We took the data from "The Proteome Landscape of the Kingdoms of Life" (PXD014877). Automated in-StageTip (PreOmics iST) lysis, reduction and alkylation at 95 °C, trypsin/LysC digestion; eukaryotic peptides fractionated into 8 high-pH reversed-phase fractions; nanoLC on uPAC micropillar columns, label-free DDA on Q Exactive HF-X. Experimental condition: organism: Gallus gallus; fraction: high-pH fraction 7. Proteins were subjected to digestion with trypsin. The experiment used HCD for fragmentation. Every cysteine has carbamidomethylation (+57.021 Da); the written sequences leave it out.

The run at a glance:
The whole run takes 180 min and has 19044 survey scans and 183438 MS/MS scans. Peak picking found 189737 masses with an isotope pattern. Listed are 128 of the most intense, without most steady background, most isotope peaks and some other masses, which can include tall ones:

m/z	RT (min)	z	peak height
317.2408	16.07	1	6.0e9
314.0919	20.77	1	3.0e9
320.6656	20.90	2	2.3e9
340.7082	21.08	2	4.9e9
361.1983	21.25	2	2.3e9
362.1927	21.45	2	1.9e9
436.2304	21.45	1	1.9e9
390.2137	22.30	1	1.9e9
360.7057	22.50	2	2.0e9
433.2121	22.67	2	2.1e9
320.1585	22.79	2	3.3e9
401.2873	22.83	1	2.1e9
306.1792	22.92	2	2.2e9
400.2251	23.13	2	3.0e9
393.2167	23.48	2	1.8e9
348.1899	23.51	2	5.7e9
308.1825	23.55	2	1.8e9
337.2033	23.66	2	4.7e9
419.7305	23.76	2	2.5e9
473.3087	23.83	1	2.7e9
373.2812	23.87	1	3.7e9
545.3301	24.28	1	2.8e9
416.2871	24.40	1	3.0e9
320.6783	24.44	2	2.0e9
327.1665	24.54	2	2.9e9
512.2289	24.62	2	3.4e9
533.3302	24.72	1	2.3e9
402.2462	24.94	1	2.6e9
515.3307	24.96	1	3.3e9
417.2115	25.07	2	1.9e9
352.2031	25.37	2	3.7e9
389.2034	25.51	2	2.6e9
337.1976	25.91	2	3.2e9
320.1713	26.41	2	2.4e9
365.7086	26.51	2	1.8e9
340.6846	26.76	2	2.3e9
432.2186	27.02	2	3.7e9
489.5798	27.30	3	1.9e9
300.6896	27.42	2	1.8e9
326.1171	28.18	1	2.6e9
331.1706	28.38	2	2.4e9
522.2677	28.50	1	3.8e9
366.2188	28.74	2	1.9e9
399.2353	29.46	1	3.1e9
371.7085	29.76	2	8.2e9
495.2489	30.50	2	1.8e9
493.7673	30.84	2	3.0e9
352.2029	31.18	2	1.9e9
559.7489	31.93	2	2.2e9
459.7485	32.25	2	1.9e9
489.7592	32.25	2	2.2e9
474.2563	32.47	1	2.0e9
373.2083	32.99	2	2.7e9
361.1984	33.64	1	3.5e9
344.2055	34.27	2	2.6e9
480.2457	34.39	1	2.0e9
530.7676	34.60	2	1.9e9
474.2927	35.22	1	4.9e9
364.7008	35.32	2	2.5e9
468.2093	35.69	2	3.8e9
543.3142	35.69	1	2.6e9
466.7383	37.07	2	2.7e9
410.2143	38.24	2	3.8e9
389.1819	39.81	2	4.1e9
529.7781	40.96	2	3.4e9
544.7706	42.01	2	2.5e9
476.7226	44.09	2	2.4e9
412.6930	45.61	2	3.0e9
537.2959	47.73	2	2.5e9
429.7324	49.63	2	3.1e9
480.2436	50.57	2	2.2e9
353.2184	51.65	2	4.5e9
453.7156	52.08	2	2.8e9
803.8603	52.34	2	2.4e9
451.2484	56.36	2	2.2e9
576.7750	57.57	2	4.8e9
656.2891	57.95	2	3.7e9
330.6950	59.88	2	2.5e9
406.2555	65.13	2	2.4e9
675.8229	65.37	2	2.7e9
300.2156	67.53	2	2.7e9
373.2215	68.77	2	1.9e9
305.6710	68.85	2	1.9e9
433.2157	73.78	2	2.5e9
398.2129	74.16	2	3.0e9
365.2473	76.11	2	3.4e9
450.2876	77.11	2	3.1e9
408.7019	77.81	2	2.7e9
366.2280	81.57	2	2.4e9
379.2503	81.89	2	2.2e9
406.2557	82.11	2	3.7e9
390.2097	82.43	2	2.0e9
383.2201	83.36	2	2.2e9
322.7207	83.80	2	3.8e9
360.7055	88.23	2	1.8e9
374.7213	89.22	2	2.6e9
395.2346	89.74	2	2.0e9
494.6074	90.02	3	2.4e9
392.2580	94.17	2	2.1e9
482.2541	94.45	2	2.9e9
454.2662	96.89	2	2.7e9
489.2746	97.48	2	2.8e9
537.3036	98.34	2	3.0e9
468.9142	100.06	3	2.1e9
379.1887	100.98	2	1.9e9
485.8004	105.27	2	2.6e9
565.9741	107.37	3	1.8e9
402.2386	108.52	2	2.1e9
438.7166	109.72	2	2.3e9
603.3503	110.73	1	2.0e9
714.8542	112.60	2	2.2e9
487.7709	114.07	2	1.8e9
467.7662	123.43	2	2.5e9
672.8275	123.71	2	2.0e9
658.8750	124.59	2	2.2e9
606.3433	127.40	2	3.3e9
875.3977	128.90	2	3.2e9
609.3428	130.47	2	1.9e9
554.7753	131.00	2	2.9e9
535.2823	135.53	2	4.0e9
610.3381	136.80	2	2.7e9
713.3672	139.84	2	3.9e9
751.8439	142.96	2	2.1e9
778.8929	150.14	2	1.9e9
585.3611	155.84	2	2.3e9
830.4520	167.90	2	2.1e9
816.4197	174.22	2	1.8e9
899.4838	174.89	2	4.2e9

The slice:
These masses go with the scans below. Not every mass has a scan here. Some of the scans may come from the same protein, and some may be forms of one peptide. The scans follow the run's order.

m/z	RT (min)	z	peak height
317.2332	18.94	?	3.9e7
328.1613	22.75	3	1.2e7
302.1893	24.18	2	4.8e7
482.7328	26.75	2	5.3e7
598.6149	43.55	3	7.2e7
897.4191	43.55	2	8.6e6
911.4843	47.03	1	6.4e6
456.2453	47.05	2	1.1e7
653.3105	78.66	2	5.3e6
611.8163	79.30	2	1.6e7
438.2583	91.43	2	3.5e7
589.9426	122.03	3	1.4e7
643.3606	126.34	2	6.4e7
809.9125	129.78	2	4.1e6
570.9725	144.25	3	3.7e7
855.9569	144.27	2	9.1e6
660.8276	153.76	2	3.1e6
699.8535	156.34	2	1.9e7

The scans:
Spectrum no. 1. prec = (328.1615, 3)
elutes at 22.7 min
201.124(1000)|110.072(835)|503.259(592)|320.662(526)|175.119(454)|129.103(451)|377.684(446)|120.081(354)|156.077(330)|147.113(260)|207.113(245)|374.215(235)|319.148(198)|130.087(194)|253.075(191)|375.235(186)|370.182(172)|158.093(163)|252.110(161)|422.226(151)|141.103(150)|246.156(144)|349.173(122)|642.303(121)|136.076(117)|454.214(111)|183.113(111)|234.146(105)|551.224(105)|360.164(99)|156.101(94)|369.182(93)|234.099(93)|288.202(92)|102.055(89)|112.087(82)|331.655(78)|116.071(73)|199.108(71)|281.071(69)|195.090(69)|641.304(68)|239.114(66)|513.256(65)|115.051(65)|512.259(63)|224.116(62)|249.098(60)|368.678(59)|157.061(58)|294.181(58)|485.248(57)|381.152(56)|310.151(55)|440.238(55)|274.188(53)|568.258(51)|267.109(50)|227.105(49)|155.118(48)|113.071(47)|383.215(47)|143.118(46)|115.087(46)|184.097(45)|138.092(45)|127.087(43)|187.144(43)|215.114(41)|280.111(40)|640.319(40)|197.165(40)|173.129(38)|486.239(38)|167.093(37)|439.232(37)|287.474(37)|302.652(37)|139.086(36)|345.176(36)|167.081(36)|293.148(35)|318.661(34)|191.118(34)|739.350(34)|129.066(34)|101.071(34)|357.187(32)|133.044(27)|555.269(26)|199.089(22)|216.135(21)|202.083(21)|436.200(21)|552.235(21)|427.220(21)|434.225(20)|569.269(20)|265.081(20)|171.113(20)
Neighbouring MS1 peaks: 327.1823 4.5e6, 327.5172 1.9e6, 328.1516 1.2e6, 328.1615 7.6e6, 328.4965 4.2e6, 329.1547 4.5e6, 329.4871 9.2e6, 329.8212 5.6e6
Interpretation: DLGGHEQAR, 0.99
From: small monomeric GTPase (SAR1A, A0A8V0ZRZ2)
Labelled peaks: 101.071 [imm Q]; 102.055 [imm E]; 110.072 [imm H]; 112.087 [imm R-NH3]; 115.051 [internal GG]; 143.118 [internal LG-CO]; 158.093 [y(1)-NH3]; 167.093 [internal GH-CO]; 171.113 [internal LG]; 175.119 [y(1)]; 195.090 [internal GH]; 201.124 [a(2)]; 239.114 [internal HE-CO]; 246.156 [y(2)]; 249.098 [internal HE-H2O]; 252.110 [internal GGH]; 267.109 [internal HE]; 320.662 [y(5) 2+]; 349.173 [y(6) 2+]; 357.187 [y(3)-NH3]; 368.678 [y(7)-H2O 2+]; 374.215 [y(3)]; 377.684 [y(7) 2+]; 381.152 [internal GGHE]; 434.225 [y(8) 2+]; 485.248 [y(4)-H2O]; 503.259 [y(4)]; 640.319 [y(5)]

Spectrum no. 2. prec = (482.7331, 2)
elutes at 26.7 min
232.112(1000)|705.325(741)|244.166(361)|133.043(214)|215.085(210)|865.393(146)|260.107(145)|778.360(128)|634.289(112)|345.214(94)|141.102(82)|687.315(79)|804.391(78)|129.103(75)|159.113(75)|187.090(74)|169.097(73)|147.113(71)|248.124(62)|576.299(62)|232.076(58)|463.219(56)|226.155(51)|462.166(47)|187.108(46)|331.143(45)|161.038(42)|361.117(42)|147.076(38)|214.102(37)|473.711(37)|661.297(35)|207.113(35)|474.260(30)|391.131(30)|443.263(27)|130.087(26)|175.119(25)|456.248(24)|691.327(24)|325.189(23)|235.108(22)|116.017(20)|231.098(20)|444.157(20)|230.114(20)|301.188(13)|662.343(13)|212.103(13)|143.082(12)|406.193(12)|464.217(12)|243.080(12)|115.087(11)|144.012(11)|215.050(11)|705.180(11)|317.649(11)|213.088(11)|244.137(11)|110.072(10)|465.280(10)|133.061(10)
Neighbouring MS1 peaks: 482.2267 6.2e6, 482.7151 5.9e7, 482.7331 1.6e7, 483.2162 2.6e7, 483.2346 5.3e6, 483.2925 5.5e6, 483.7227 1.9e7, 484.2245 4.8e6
Interpretation: VSSDLGSGDK, 0.99
From: Protein LZIC (LZIC, Q5ZKW2)
Labelled peaks: 129.103 [y(1)-H2O]; 130.087 [y(1)-NH3]; 147.113 [y(1)]; 159.113 [a(2)]; 169.097 [b(2)-H2O]; 187.108 [b(2)]; 232.112 [y(5) 2+]; 406.193 [y(4)]; 463.219 [y(5)]; 576.299 [y(6)]; 691.327 [y(7)]; 778.360 [y(8)]; 865.393 [y(9)]

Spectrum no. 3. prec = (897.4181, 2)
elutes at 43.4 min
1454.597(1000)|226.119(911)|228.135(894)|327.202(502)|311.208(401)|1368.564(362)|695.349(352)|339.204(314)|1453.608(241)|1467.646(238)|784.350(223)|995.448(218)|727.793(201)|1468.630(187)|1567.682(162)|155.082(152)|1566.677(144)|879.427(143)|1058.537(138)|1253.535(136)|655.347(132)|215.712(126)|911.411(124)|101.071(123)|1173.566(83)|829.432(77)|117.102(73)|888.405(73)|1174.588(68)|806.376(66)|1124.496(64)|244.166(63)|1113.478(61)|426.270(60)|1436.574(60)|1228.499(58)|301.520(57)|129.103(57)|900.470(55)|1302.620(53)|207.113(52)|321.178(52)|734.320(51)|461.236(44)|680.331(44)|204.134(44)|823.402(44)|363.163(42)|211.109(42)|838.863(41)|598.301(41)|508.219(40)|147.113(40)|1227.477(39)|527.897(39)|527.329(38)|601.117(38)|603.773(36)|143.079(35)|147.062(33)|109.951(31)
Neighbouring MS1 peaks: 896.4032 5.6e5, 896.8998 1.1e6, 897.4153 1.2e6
Interpretation: VQVVDEEGDQPHQEGK, 0.99
From: Transcription factor Sp3 (SP3, Q90WR8)
Labelled peaks: 101.071 [imm Q]; 129.103 [y(1)-H2O]; 147.113 [y(1)]; 204.134 [y(2)]; 211.109 [b(2)-NH3]; 228.135 [b(2)]; 327.202 [b(3)]; 426.270 [b(4)]; 461.236 [y(4)]; 598.301 [y(5)]; 695.349 [y(6)]; 734.320 [y(13) 2+]; 806.376 [y(7)-NH3]; 823.402 [y(7)]; 888.405 [precursor-H2O 2+]; 995.448 [y(9)]; 1124.496 [y(10)]; 1253.535 [y(11)]; 1368.564 [y(12)]; 1467.646 [y(13)]

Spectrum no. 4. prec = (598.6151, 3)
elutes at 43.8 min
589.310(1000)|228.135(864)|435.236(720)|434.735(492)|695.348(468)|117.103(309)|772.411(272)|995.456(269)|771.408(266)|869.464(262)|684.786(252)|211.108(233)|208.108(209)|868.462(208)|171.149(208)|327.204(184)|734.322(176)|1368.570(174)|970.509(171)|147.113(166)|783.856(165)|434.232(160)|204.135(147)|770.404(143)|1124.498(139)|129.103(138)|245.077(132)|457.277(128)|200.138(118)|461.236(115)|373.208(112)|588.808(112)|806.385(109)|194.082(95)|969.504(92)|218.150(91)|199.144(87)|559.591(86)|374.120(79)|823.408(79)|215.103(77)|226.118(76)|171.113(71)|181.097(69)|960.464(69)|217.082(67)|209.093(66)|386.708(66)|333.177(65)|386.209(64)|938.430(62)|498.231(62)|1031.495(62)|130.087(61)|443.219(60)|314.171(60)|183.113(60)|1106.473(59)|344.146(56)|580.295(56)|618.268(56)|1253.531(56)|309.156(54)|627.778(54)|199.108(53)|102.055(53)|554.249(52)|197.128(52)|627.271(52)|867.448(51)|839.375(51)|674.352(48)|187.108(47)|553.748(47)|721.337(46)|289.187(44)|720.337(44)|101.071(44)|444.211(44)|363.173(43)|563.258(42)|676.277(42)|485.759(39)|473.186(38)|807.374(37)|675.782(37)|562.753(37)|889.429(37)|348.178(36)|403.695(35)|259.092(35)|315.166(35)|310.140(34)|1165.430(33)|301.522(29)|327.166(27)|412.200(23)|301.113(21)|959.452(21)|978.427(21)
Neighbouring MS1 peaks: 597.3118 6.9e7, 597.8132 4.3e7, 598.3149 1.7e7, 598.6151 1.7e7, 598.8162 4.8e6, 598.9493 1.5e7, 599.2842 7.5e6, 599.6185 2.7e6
Same neutral mass as scan 3, at another charge and at about the same time. The peaks in common include scan 3's y(4), y(6), y(7), y(9), y(10), y(11), y(12) and y(13) 2+.
Interpretation: VQVVDEEGDQPHQEGK, 0.99
From: Transcription factor Sp3 (SP3, Q90WR8)
Labelled peaks: 101.071 [imm Q]; 102.055 [imm E]; 129.103 [y(1)-H2O]; 130.087 [y(1)-NH3]; 147.113 [y(1)]; 187.108 [y(2)-NH3]; 200.138 [a(2)]; 204.135 [y(2)]; 211.108 [b(2)-NH3]; 228.135 [b(2)]; 301.113 [internal GDQ]; 314.171 [internal VVD]; 315.166 [y(3)-H2O]; 327.204 [b(3)]; 333.177 [y(3)]; 344.146 [internal VDE]; 348.178 [y(6) 2+]; 374.120 [internal DEE]; 403.695 [y(7)-NH3 2+]; 444.211 [y(4)-NH3]; 461.236 [y(4)]; 473.186 [internal VDEE]; 498.231 [y(9) 2+]; 553.748 [y(10)-H2O 2+]; 554.249 [y(10)-H2O 2+ 13C]; 562.753 [y(10) 2+]; 563.258 [y(10) 2+ 13C]; 618.268 [y(11)-H2O 2+]; 627.271 [y(11) 2+]; 627.778 [y(11) 2+ 13C]; 675.782 [y(12)-H2O 2+]; 676.277 [y(12)-NH3 2+]; 684.786 [y(12) 2+]; 695.348 [y(6)]; 734.322 [y(13) 2+]; 783.856 [y(14) 2+]; 806.385 [y(7)-NH3]; 823.408 [y(7)]; 839.375 [b(8)-NH3]; 938.430 [y(8)]; 978.427 [y(9)-NH3]; 995.456 [y(9)]; 1124.498 [y(10)]; 1253.531 [y(11)]; 1368.570 [y(12)]
Probably mixed in: QPTPPSEPAAAK, 2+, precursor 597.31. Ions: 218.150 [y(2)]; 226.118 [b(2)]; 289.187 [y(3)]; 327.166 [b(3)]; 457.277 [y(5)]; 770.404 [y(8)]

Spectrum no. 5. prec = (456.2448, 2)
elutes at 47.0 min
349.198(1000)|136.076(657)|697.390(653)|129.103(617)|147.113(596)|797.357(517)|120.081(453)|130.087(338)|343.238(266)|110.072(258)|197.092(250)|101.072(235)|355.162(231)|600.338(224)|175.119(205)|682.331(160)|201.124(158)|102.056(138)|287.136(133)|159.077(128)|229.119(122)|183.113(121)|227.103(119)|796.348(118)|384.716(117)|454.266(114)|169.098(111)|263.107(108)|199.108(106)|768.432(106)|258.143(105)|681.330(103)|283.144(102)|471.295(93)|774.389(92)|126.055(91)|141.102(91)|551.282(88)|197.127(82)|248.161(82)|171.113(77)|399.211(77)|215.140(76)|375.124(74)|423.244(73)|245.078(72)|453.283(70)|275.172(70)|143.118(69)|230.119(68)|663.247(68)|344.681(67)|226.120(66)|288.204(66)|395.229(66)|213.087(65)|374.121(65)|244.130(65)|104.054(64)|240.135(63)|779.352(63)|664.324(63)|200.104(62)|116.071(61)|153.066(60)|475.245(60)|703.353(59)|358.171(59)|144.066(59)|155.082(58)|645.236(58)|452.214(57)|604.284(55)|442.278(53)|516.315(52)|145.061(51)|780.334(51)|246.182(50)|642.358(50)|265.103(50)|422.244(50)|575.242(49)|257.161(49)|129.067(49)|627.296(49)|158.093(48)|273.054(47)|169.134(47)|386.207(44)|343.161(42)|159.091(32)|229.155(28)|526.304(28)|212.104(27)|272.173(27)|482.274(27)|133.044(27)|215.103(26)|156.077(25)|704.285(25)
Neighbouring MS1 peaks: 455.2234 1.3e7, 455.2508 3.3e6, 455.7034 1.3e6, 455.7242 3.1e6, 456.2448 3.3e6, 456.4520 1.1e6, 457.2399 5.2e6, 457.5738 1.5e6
Interpretation: [Acetyl]-TAPEQPVK, 0.99
From: Transcription factor Sp3 (SP3, Q90WR8)
Labelled peaks: 101.072 [imm Q]; 102.056 [imm E]; 116.071 [a(1)]; 129.103 [y(1)-H2O]; 130.087 [y(1)-NH3]; 144.066 [b(1)]; 147.113 [y(1)]; 197.092 [b(2)-H2O]; 215.103 [b(2)]; 229.155 [y(2)-NH3]; 246.182 [y(2)]; 343.238 [y(3)]; 349.198 [y(6) 2+]; 355.162 [internal PEQ]; 384.716 [y(7) 2+]; 452.214 [internal PEQP]; 453.283 [y(4)-H2O]; 454.266 [y(4)-NH3]; 471.295 [y(4)]; 551.282 [internal PEQPV]; 600.338 [y(5)]; 697.390 [y(6)]; 768.432 [y(7)]
Probably mixed in: YFDGSGGNNHAVEHYR, 4+, precursor 456.45. Ions: 175.119 [y(1)]; 475.245 [y(3)]; 604.284 [y(4)]; 703.353 [y(5)]; 774.389 [y(6)]

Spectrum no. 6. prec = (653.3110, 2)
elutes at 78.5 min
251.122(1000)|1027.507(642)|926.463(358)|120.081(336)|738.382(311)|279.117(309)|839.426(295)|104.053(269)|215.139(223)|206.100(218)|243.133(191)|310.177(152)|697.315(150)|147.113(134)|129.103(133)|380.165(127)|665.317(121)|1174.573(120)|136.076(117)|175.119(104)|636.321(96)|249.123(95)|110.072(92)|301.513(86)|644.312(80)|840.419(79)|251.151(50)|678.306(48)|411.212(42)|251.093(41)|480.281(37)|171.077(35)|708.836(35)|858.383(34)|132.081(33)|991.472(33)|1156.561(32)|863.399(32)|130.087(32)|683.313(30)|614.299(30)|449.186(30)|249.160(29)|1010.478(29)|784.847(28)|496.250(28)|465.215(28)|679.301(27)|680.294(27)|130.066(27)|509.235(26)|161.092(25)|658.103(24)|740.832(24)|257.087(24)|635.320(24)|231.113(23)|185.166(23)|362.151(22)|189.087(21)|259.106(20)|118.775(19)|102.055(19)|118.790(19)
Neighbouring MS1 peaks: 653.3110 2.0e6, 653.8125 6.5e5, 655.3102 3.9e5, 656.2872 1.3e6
Interpretation: MFTSTGSNGLYK, 0.99
From: Ubiquitin-associated domain-containing protein 2 (UBAC2, Q5ZJQ8)
Labelled peaks: 104.053 [imm M]; 120.081 [imm F]; 129.103 [y(1)-H2O]; 130.087 [y(1)-NH3]; 136.076 [imm Y]; 147.113 [y(1)]; 161.092 [internal TS-CO]; 171.077 [internal TS-H2O]; 189.087 [internal TS]; 231.113 [internal FT-H2O]; 249.123 [internal FT]; 251.122 [a(2)]; 259.106 [internal GSN]; 279.117 [b(2)]; 310.177 [y(2)]; 362.151 [b(3)-H2O]; 380.165 [b(3)]; 411.212 [y(8)-H2O 2+]; 449.186 [b(4)-H2O]; 480.281 [y(4)]; 644.312 [precursor-H2O 2+]; 738.382 [y(7)]; 839.426 [y(8)]; 926.463 [y(9)]; 1010.478 [y(10)-NH3]; 1027.507 [y(10)]; 1156.561 [y(11)-H2O]; 1174.573 [y(11)]

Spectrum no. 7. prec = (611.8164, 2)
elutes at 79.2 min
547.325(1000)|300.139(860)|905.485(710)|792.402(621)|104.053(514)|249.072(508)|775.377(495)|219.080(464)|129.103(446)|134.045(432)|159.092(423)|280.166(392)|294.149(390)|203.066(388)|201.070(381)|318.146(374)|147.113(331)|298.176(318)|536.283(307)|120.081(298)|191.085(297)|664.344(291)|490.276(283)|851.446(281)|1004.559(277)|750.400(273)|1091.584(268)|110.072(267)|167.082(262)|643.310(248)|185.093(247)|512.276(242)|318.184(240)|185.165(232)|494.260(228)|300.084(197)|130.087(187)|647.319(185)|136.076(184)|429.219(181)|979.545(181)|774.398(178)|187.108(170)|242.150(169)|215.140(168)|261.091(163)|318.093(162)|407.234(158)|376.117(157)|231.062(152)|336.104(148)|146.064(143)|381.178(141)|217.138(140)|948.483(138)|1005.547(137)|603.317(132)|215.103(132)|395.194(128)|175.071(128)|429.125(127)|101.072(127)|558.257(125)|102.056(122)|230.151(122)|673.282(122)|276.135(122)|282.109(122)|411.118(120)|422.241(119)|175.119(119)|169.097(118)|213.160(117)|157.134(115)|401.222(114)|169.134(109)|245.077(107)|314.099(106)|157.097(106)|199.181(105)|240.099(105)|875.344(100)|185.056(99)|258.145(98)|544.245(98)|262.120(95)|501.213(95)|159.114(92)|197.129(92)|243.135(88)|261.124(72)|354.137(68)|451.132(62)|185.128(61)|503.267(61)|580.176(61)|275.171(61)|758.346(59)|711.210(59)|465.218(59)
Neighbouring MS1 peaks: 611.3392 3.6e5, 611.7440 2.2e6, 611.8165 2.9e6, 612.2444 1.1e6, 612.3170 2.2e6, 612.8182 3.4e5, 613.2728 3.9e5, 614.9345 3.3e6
Interpretation: MSVIQQNFQK, 0.99
From: V-type proton ATPase subunit G (ATP6V1G1, A0A8V1AM14)
Labelled peaks: 101.072 [imm Q]; 104.053 [imm M]; 120.081 [imm F]; 129.103 [y(1)-H2O]; 130.087 [y(1)-NH3]; 147.113 [y(1)]; 191.085 [a(2)]; 201.070 [b(2)-H2O]; 219.080 [b(2)]; 258.145 [y(2)-NH3]; 275.171 [y(2)]; 300.139 [b(3)-H2O]; 318.146 [b(3)]; 422.241 [y(3)]; 536.283 [y(4)]; 647.319 [y(5)-NH3]; 664.344 [y(5)]; 775.377 [y(6)-NH3]; 792.402 [y(6)]; 905.485 [y(7)]; 1004.559 [y(8)]; 1091.584 [y(9)]

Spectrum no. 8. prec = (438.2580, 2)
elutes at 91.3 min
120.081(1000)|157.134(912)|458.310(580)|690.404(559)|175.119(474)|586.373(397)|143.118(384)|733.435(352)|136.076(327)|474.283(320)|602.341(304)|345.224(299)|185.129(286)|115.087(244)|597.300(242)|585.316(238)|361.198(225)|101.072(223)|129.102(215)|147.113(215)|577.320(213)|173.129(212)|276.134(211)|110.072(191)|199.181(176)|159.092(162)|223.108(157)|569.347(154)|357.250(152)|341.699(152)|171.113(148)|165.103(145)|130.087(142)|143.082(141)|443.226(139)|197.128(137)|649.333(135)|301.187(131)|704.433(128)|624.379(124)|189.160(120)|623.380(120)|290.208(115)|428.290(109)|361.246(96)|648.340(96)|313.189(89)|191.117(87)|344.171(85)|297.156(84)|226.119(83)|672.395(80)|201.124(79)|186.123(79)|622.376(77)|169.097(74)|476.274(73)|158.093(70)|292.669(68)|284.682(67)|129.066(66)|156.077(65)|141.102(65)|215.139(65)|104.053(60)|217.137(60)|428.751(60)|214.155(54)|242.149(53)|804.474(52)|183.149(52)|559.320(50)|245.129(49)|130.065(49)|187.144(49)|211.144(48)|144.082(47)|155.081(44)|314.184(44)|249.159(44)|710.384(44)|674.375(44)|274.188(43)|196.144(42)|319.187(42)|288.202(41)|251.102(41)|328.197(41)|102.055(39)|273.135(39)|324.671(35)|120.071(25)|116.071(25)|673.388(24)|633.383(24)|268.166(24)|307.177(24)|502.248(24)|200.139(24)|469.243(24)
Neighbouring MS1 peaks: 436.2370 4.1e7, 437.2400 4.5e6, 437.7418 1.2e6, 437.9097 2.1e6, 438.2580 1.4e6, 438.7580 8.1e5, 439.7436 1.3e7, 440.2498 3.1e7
Interpretation: AAFQIAVR, 0.98
From: VRK serine/threonine kinase 3 (VRK3, A0A8V0Z9B7)
Labelled peaks: 101.072 [imm Q]; 115.087 [a(2)]; 120.081 [imm F]; 143.082 [b(2)]; 158.093 [y(1)-NH3]; 175.119 [y(1)]; 274.188 [y(2)]; 313.189 [internal QIA]; 328.197 [y(3)-NH3]; 345.224 [y(3)]; 458.310 [y(4)]; 569.347 [y(5)-NH3]; 586.373 [y(5)]; 733.435 [y(6)]; 804.474 [y(7)]

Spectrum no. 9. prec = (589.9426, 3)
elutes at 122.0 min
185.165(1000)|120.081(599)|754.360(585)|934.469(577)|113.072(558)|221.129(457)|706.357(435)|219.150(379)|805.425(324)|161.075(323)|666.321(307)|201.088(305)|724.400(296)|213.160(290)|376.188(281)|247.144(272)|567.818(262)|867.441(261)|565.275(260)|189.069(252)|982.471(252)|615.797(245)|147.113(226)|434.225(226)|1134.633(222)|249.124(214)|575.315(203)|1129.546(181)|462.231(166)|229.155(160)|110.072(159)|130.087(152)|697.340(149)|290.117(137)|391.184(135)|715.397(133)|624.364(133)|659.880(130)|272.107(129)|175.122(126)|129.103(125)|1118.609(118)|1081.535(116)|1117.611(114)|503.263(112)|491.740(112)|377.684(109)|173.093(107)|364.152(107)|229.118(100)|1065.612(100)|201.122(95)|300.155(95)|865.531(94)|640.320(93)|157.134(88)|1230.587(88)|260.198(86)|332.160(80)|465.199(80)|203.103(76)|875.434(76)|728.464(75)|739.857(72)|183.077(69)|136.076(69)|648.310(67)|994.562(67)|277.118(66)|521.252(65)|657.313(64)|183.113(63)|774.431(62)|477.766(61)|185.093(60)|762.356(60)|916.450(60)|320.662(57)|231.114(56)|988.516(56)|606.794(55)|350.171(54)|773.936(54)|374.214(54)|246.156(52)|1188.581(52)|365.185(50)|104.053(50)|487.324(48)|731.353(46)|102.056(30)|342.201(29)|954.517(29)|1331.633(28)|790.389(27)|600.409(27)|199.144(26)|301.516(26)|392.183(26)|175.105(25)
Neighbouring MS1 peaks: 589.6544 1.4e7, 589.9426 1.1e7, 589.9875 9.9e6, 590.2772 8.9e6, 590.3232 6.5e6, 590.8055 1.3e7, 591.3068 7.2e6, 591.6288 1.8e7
Against scan 1, this peptide measures about 785.34 Da heavier. Shared peaks include scan 1's y(1), y(2), y(3), y(4), y(5), y(5) 2+, y(7) 2+ and y(8) 2+.
Interpretation: GMTFTTFDLGGHEQAR, 0.99
From: small monomeric GTPase (SAR1A, A0A8V0ZRZ2)
Labelled peaks: 102.056 [imm E]; 104.053 [imm M]; 110.072 [imm H]; 120.081 [imm F]; 161.075 [a(2)]; 175.122 [y(1)]; 189.069 [b(2)]; 246.156 [y(2)]; 272.107 [b(3)-H2O]; 290.117 [b(3)]; 320.662 [y(5) 2+]; 332.160 [internal TFT-H2O]; 350.171 [internal TFT]; 364.152 [internal TFD]; 374.214 [y(3)]; 376.188 [internal FDL]; 377.684 [y(7) 2+]; 434.225 [y(8) 2+]; 465.199 [internal TTFD]; 491.740 [y(9) 2+]; 503.263 [y(4)]; 565.275 [y(10) 2+]; 606.794 [y(11)-H2O 2+]; 615.797 [y(11) 2+]; 640.320 [y(5)]; 657.313 [y(12)-H2O 2+]; 666.321 [y(12) 2+]; 697.340 [y(6)]; 739.857 [y(13) 2+]; 754.360 [y(7)]; 790.389 [y(14) 2+]; 867.441 [y(8)]; 982.471 [y(9)]; 1129.546 [y(10)]; 1230.587 [y(11)]; 1331.633 [y(12)]

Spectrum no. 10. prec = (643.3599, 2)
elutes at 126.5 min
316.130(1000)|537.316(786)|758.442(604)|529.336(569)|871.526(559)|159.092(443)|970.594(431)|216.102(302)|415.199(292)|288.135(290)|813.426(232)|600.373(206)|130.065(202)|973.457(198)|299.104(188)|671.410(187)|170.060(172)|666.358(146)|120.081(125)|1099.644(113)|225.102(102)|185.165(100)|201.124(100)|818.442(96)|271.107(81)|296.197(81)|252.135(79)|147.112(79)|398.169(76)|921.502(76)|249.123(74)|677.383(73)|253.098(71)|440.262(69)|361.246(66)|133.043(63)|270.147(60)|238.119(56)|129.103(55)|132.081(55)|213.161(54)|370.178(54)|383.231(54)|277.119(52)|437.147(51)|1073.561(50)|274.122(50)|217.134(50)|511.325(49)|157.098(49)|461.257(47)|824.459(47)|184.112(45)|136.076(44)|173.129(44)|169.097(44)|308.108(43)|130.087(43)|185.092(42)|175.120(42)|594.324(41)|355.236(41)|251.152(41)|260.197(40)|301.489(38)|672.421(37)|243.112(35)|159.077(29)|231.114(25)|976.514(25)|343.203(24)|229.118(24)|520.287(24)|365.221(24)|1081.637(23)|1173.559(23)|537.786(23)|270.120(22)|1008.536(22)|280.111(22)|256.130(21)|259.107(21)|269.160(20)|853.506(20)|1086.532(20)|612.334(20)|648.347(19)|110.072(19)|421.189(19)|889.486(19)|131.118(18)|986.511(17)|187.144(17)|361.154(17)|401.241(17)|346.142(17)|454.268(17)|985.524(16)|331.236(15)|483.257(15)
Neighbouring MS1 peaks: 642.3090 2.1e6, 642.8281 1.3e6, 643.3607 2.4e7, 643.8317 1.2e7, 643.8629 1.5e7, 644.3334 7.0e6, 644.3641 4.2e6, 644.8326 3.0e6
Interpretation: WEVLSAAPATIK, 0.99
From: Transcription factor Sp3 (SP3, Q90WR8)
Labelled peaks: 129.103 [y(1)-H2O]; 130.087 [y(1)-NH3]; 147.112 [y(1)]; 159.077 [internal SA]; 159.092 [imm W]; 169.097 [internal AP]; 173.129 [internal LS-CO]; 185.165 [internal VL-CO]; 201.124 [internal LS]; 213.161 [internal VL]; 229.118 [internal EV]; 252.135 [internal PAT-H2O]; 260.197 [y(2)]; 270.147 [internal PAT]; 288.135 [a(2)]; 316.130 [b(2)]; 361.246 [y(3)]; 383.231 [internal PATI]; 415.199 [b(3)]; 511.325 [y(5)-H2O]; 529.336 [y(5)]; 600.373 [y(6)]; 671.410 [y(7)]; 758.442 [y(8)]; 871.526 [y(9)]; 970.594 [y(10)]; 1081.637 [y(11)-H2O]; 1099.644 [y(11)]

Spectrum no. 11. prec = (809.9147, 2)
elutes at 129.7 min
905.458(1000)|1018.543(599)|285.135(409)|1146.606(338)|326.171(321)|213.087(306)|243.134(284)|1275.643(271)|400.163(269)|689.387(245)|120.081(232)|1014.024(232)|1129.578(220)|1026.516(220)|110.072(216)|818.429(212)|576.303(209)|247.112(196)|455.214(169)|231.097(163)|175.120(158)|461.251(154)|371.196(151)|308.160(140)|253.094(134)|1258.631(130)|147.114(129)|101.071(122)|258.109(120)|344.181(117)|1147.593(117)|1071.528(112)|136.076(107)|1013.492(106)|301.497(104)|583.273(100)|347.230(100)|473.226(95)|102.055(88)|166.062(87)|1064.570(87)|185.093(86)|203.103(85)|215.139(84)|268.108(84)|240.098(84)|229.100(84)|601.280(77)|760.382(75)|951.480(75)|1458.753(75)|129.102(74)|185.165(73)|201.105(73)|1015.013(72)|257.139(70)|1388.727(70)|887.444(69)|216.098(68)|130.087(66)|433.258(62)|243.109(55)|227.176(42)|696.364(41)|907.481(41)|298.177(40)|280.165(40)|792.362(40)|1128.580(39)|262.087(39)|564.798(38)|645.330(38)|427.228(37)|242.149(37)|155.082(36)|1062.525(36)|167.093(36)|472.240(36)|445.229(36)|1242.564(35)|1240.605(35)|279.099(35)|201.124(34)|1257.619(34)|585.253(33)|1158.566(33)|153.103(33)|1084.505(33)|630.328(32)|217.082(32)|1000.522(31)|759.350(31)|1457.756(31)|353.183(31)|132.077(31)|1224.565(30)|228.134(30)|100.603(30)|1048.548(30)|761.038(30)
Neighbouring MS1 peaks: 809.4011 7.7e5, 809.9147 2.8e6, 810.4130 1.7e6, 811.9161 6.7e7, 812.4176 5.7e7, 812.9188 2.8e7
Interpretation: ETLEQLSEINDSLK, 0.99
From: Protein LZIC (LZIC, Q5ZKW2)
Labelled peaks: 101.071 [imm Q]; 102.055 [a(1)]; 129.102 [y(1)-H2O]; 130.087 [y(1)-NH3]; 147.114 [y(1)]; 201.124 [internal LS]; 203.103 [a(2)]; 213.087 [b(2)-H2O]; 215.139 [internal TL]; 217.082 [internal SE]; 228.134 [internal IN]; 231.097 [b(2)]; 240.098 [internal EQ-H2O]; 242.149 [internal QL]; 243.134 [internal LE]; 258.109 [internal EQ]; 326.171 [b(3)-H2O]; 344.181 [b(3)]; 347.230 [y(3)]; 353.183 [internal LEQ-H2O]; 371.196 [internal LEQ]; 445.229 [y(4)-NH3]; 455.214 [b(4)-H2O]; 472.240 [internal TLEQ]; 473.226 [b(4)]; 564.798 [y(10)-H2O 2+]; 576.303 [y(5)]; 583.273 [b(5)-H2O]; 601.280 [b(5)]; 689.387 [y(6)]; 696.364 [b(6)-H2O]; 818.429 [y(7)]; 887.444 [y(8)-H2O]; 905.458 [y(8)]; 1000.522 [y(9)-H2O]; 1018.543 [y(9)]; 1026.516 [b(9)-NH3]; 1128.580 [y(10)-H2O]; 1129.578 [y(10)-NH3]; 1146.606 [y(10)]; 1257.619 [y(11)-H2O]; 1258.631 [y(11)-NH3]; 1275.643 [y(11)]; 1388.727 [y(12)]

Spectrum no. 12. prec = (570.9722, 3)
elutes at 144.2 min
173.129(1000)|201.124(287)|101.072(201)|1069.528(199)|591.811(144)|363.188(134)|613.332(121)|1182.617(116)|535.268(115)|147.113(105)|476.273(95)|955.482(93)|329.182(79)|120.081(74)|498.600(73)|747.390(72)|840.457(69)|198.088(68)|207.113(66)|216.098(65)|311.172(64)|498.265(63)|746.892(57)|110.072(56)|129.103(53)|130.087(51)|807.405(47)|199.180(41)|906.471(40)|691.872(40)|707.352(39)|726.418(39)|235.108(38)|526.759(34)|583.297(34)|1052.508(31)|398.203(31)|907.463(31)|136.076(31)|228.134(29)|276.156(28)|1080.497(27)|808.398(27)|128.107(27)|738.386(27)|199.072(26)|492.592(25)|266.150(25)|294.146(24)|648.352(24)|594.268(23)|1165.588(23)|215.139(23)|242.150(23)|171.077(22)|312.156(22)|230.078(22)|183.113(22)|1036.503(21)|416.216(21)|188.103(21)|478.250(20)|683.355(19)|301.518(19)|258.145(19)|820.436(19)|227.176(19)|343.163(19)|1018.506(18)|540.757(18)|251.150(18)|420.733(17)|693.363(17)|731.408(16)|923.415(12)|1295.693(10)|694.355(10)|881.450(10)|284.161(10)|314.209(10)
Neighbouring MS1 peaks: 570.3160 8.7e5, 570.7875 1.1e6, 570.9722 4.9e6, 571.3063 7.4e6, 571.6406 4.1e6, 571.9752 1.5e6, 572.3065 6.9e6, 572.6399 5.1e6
Interpretation: SLQSILNDNLHLSEK, 0.99
From: VRK serine/threonine kinase 3 (VRK3, A0A8V0Z9B7)
Labelled peaks: 101.072 [imm Q]; 110.072 [imm H]; 129.103 [y(1)-H2O]; 130.087 [y(1)-NH3]; 147.113 [y(1)]; 173.129 [a(2)]; 183.113 [b(2)-H2O]; 188.103 [internal QS-CO]; 198.088 [internal QS-H2O]; 199.180 [internal IL-CO]; 201.124 [b(2)]; 216.098 [internal QS]; 227.176 [internal IL]; 228.134 [internal LN]; 230.078 [internal ND]; 242.150 [internal LQ]; 251.150 [internal LH]; 258.145 [y(2)-H2O]; 276.156 [y(2)]; 311.172 [b(3)-H2O]; 312.156 [b(3)-NH3]; 314.209 [internal SIL]; 329.182 [b(3)]; 343.163 [internal LND]; 363.188 [y(3)]; 398.203 [b(4)-H2O]; 416.216 [b(4)]; 420.733 [y(7) 2+]; 476.273 [y(4)]; 478.250 [y(8) 2+]; 526.759 [y(9)-NH3 2+]; 535.268 [y(9) 2+]; 583.297 [y(10)-NH3 2+]; 591.811 [y(10) 2+]; 613.332 [y(5)]; 648.352 [y(11) 2+]; 683.355 [y(12)-NH3 2+]; 691.872 [y(12) 2+]; 726.418 [y(6)]; 746.892 [y(13)-H2O 2+]; 747.390 [y(13)-NH3 2+]; 840.457 [y(7)]; 955.482 [y(8)]; 1052.508 [y(9)-NH3]; 1069.528 [y(9)]; 1165.588 [y(10)-NH3]; 1182.617 [y(10)]; 1295.693 [y(11)]

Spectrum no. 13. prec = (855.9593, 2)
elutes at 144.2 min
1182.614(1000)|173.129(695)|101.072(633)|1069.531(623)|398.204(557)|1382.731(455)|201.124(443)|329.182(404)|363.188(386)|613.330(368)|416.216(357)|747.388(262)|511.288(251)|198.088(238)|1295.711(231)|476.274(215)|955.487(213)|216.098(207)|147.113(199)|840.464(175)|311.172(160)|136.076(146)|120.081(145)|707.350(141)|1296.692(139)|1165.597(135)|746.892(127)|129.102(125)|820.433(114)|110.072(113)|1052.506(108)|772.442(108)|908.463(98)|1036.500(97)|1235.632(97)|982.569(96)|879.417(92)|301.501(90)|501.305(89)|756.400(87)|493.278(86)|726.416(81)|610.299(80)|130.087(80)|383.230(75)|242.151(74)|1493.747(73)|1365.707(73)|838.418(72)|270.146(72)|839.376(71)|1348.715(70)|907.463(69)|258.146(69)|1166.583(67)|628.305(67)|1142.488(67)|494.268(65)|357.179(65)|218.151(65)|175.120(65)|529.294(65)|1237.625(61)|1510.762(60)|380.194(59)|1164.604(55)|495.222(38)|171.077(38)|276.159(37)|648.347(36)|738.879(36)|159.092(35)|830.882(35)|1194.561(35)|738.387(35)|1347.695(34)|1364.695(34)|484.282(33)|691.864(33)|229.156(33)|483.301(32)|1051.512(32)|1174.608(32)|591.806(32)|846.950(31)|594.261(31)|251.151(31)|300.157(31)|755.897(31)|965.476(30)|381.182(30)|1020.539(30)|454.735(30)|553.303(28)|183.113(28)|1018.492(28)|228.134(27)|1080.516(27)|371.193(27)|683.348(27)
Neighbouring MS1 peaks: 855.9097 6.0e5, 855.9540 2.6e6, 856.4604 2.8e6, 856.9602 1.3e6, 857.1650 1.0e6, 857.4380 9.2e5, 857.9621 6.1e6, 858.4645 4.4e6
The same neutral mass as scan 12, at another charge and at about the same time. The peaks in common include that scan's y(7), y(8), y(9), y(10), y(10) 2+, y(11), y(11) 2+ and y(12) 2+.
Interpretation: SLQSILNDNLHLSEK, 0.90
From: VRK serine/threonine kinase 3 (VRK3, A0A8V0Z9B7)
Labelled peaks: 101.072 [imm Q]; 110.072 [imm H]; 129.102 [y(1)-H2O]; 130.087 [y(1)-NH3]; 147.113 [y(1)]; 173.129 [a(2)]; 183.113 [b(2)-H2O]; 198.088 [internal QS-H2O]; 201.124 [b(2)]; 216.098 [internal QS]; 228.134 [internal LN]; 242.151 [internal LQ]; 251.151 [internal LH]; 258.146 [y(2)-H2O]; 276.159 [y(2)]; 311.172 [b(3)-H2O]; 329.182 [b(3)]; 363.188 [y(3)]; 398.204 [b(4)-H2O]; 416.216 [b(4)]; 476.274 [y(4)]; 501.305 [a(5)]; 511.288 [b(5)-H2O]; 529.294 [b(5)]; 591.806 [y(10) 2+]; 613.330 [y(5)]; 648.347 [y(11) 2+]; 683.348 [y(12)-NH3 2+]; 691.864 [y(12) 2+]; 726.416 [y(6)]; 746.892 [y(13)-H2O 2+]; 747.388 [y(13)-NH3 2+]; 755.897 [y(13) 2+]; 840.464 [y(7)]; 846.950 [precursor-H2O 2+]; 955.487 [y(8)]; 1051.512 [y(9)-H2O]; 1052.506 [y(9)-NH3]; 1069.531 [y(9)]; 1164.604 [y(10)-H2O]; 1165.597 [y(10)-NH3]; 1182.614 [y(10)]; 1235.632 [b(11)]; 1295.711 [y(11)]; 1348.715 [b(12)]; 1365.707 [y(12)-NH3]; 1382.731 [y(12)]; 1493.747 [y(13)-NH3]

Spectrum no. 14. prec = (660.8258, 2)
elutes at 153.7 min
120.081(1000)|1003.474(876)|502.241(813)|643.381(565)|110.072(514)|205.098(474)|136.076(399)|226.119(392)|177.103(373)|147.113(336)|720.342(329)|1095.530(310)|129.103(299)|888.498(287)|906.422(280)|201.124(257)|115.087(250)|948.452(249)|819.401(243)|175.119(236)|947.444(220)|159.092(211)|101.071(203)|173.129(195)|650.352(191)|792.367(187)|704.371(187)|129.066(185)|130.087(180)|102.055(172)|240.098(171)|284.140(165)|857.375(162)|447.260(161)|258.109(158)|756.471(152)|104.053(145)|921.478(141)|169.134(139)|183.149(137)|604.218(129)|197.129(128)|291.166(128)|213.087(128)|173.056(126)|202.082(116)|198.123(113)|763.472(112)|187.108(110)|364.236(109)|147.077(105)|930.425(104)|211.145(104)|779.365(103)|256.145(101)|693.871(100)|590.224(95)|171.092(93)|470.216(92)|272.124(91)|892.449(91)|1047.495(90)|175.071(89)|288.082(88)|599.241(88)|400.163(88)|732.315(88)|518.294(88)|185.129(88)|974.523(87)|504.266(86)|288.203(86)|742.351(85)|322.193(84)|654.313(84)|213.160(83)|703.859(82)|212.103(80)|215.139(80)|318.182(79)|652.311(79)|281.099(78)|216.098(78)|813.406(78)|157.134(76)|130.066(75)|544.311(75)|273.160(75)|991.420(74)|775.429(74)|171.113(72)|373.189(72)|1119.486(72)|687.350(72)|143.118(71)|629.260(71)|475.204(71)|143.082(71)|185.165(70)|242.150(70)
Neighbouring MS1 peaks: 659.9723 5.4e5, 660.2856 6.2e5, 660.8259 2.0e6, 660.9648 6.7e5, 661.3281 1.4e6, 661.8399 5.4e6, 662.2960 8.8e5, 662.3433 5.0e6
Interpretation: GFLPWSEELDK, 0.99
From: VRK serine/threonine kinase 3 (VRK3, A0A8V0Z9B7)
Labelled peaks: 102.055 [imm E]; 120.081 [imm F]; 129.103 [y(1)-H2O]; 130.087 [y(1)-NH3]; 147.113 [y(1)]; 159.092 [imm W]; 177.103 [a(2)]; 205.098 [b(2)]; 318.182 [b(3)]; 502.241 [y(8) 2+]; 504.266 [y(4)]; 629.260 [internal PWSEE]; 652.311 [precursor-NH3 2+]; 720.342 [y(6)]; 906.422 [y(7)]; 1003.474 [y(8)]

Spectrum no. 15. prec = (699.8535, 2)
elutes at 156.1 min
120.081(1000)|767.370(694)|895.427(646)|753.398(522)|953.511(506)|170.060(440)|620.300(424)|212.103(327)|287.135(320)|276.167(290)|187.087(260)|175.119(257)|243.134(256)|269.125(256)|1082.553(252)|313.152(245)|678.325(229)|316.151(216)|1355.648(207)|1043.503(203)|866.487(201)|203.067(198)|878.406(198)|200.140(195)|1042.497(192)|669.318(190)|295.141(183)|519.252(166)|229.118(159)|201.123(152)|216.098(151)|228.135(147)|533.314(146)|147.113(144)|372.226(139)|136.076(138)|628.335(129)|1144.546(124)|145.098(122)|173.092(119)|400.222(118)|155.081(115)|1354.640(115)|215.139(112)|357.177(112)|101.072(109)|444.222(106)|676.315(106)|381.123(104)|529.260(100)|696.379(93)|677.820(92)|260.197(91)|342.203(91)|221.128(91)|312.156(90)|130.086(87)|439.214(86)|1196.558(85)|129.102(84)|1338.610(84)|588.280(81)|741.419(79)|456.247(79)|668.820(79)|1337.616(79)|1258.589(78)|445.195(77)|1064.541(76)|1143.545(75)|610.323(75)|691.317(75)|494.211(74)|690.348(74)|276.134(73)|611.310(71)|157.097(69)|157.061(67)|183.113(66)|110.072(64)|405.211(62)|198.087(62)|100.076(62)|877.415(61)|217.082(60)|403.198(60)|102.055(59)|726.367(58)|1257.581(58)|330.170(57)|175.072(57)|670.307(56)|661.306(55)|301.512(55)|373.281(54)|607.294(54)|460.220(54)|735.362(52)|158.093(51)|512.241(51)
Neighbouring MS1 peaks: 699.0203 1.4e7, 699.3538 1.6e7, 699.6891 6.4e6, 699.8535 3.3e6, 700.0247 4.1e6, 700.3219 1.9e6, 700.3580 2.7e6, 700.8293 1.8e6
Interpretation: SDLESLGYCLLK isolated at M+1, 0.99
From: VRK serine/threonine kinase 3 (VRK3, A0A8V0Z9B7)
Labelled peaks: 102.055 [imm E]; 129.102 [y(1)-H2O]; 130.086 [y(1)-NH3]; 136.076 [imm Y]; 147.113 [y(1)]; 175.072 [a(2)]; 203.067 [b(2)]; 260.197 [y(2)]; 316.151 [b(3)]; 373.281 [y(3)]; 445.195 [b(4)]; 533.314 [y(4)]; 690.348 [precursor-H2O 2+]; 696.379 [y(5)]; 753.398 [y(6)]; 866.487 [y(7)]; 953.511 [y(8)]; 1064.541 [y(9)-H2O]; 1082.553 [y(9)]

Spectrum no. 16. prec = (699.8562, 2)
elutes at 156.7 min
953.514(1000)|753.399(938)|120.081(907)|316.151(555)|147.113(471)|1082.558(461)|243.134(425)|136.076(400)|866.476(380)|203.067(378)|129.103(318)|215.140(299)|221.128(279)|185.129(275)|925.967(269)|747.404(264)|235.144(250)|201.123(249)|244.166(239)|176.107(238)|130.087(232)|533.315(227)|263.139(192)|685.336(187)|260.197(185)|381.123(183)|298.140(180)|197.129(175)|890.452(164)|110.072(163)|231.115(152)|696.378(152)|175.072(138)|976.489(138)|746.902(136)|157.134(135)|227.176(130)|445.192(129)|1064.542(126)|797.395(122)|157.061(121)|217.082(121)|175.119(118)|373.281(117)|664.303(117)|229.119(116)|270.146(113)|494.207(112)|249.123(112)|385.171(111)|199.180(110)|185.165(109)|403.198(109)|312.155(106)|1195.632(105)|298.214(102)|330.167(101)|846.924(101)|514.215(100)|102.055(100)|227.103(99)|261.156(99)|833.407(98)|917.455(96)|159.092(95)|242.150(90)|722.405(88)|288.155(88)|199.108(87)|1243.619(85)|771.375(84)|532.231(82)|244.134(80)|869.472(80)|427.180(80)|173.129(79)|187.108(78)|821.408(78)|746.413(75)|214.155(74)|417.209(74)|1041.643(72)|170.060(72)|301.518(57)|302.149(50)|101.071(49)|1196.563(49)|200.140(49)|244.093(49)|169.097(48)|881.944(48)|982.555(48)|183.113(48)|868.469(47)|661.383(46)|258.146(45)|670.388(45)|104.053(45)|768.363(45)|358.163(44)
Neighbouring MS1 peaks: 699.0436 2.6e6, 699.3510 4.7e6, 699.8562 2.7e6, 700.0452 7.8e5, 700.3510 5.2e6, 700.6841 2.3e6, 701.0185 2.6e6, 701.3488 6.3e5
Interpretation: SDLESLGYCLLK isolated at M+1, 0.99
From: VRK serine/threonine kinase 3 (VRK3, A0A8V0Z9B7)
Labelled peaks: 102.055 [imm E]; 129.103 [y(1)-H2O]; 130.087 [y(1)-NH3]; 136.076 [imm Y]; 147.113 [y(1)]; 175.072 [a(2)]; 203.067 [b(2)]; 258.146 [internal SLG]; 260.197 [y(2)]; 288.155 [a(3)]; 298.140 [b(3)-H2O]; 312.155 [internal LES-H2O]; 316.151 [b(3)]; 330.167 [internal LES]; 358.163 [internal DLE]; 373.281 [y(3)]; 381.123 [internal GYC]; 427.180 [b(4)-H2O]; 445.192 [b(4)]; 494.207 [internal LGYC]; 514.215 [b(5)-H2O]; 532.231 [b(5)]; 533.315 [y(4)]; 696.378 [y(5)]; 753.399 [y(6)]; 866.476 [y(7)]; 953.514 [y(8)]; 1064.542 [y(9)-H2O]; 1082.558 [y(9)]; 1195.632 [y(10)]

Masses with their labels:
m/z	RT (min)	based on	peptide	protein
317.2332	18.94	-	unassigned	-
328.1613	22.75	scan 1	DLGGHEQAR	SAR1A
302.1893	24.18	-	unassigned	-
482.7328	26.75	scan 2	VSSDLGSGDK	LZIC
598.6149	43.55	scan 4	VQVVDEEGDQPHQEGK	SP3
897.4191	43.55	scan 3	VQVVDEEGDQPHQEGK	SP3
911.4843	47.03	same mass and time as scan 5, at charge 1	[Acetyl]-TAPEQPVK	SP3
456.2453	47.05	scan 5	[Acetyl]-TAPEQPVK	SP3
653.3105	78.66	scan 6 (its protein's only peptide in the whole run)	MFTSTGSNGLYK	UBAC2 (rests on one peptide)
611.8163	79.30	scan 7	MSVIQQNFQK	ATP6V1G1
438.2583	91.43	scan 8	AAFQIAVR	VRK3
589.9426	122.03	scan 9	GMTFTTFDLGGHEQAR	SAR1A
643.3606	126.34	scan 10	WEVLSAAPATIK	SP3
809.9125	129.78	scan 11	ETLEQLSEINDSLK	LZIC
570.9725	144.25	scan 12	SLQSILNDNLHLSEK	VRK3
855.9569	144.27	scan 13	SLQSILNDNLHLSEK	VRK3
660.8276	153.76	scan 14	GFLPWSEELDK	VRK3
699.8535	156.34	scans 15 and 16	SDLESLGYCLLK isolated at M+1	VRK3

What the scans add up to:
- Scans 1 and 9: 2 peptides of small monomeric GTPase (SAR1A, A0A8V0ZRZ2). These scans cover residues 68-83 of its 194 residues.
- Scans 2 and 11: 2 peptides of Protein LZIC (LZIC, Q5ZKW2). These scans cover residues 48-61 and 167-176 of its 190 residues.
- Scans 3, 4, 5 and 10: 3 peptides of Transcription factor Sp3 (SP3, Q90WR8). These scans cover residues 2-9, 98-109 and 568-583 of its 771 residues.
- Scans 8, 12, 13, 14, 15 and 16: 4 peptides of VRK serine/threonine kinase 3 (VRK3, A0A8V0Z9B7). These scans cover residues 245-267, 349-360 and 364-374 of its 453 residues.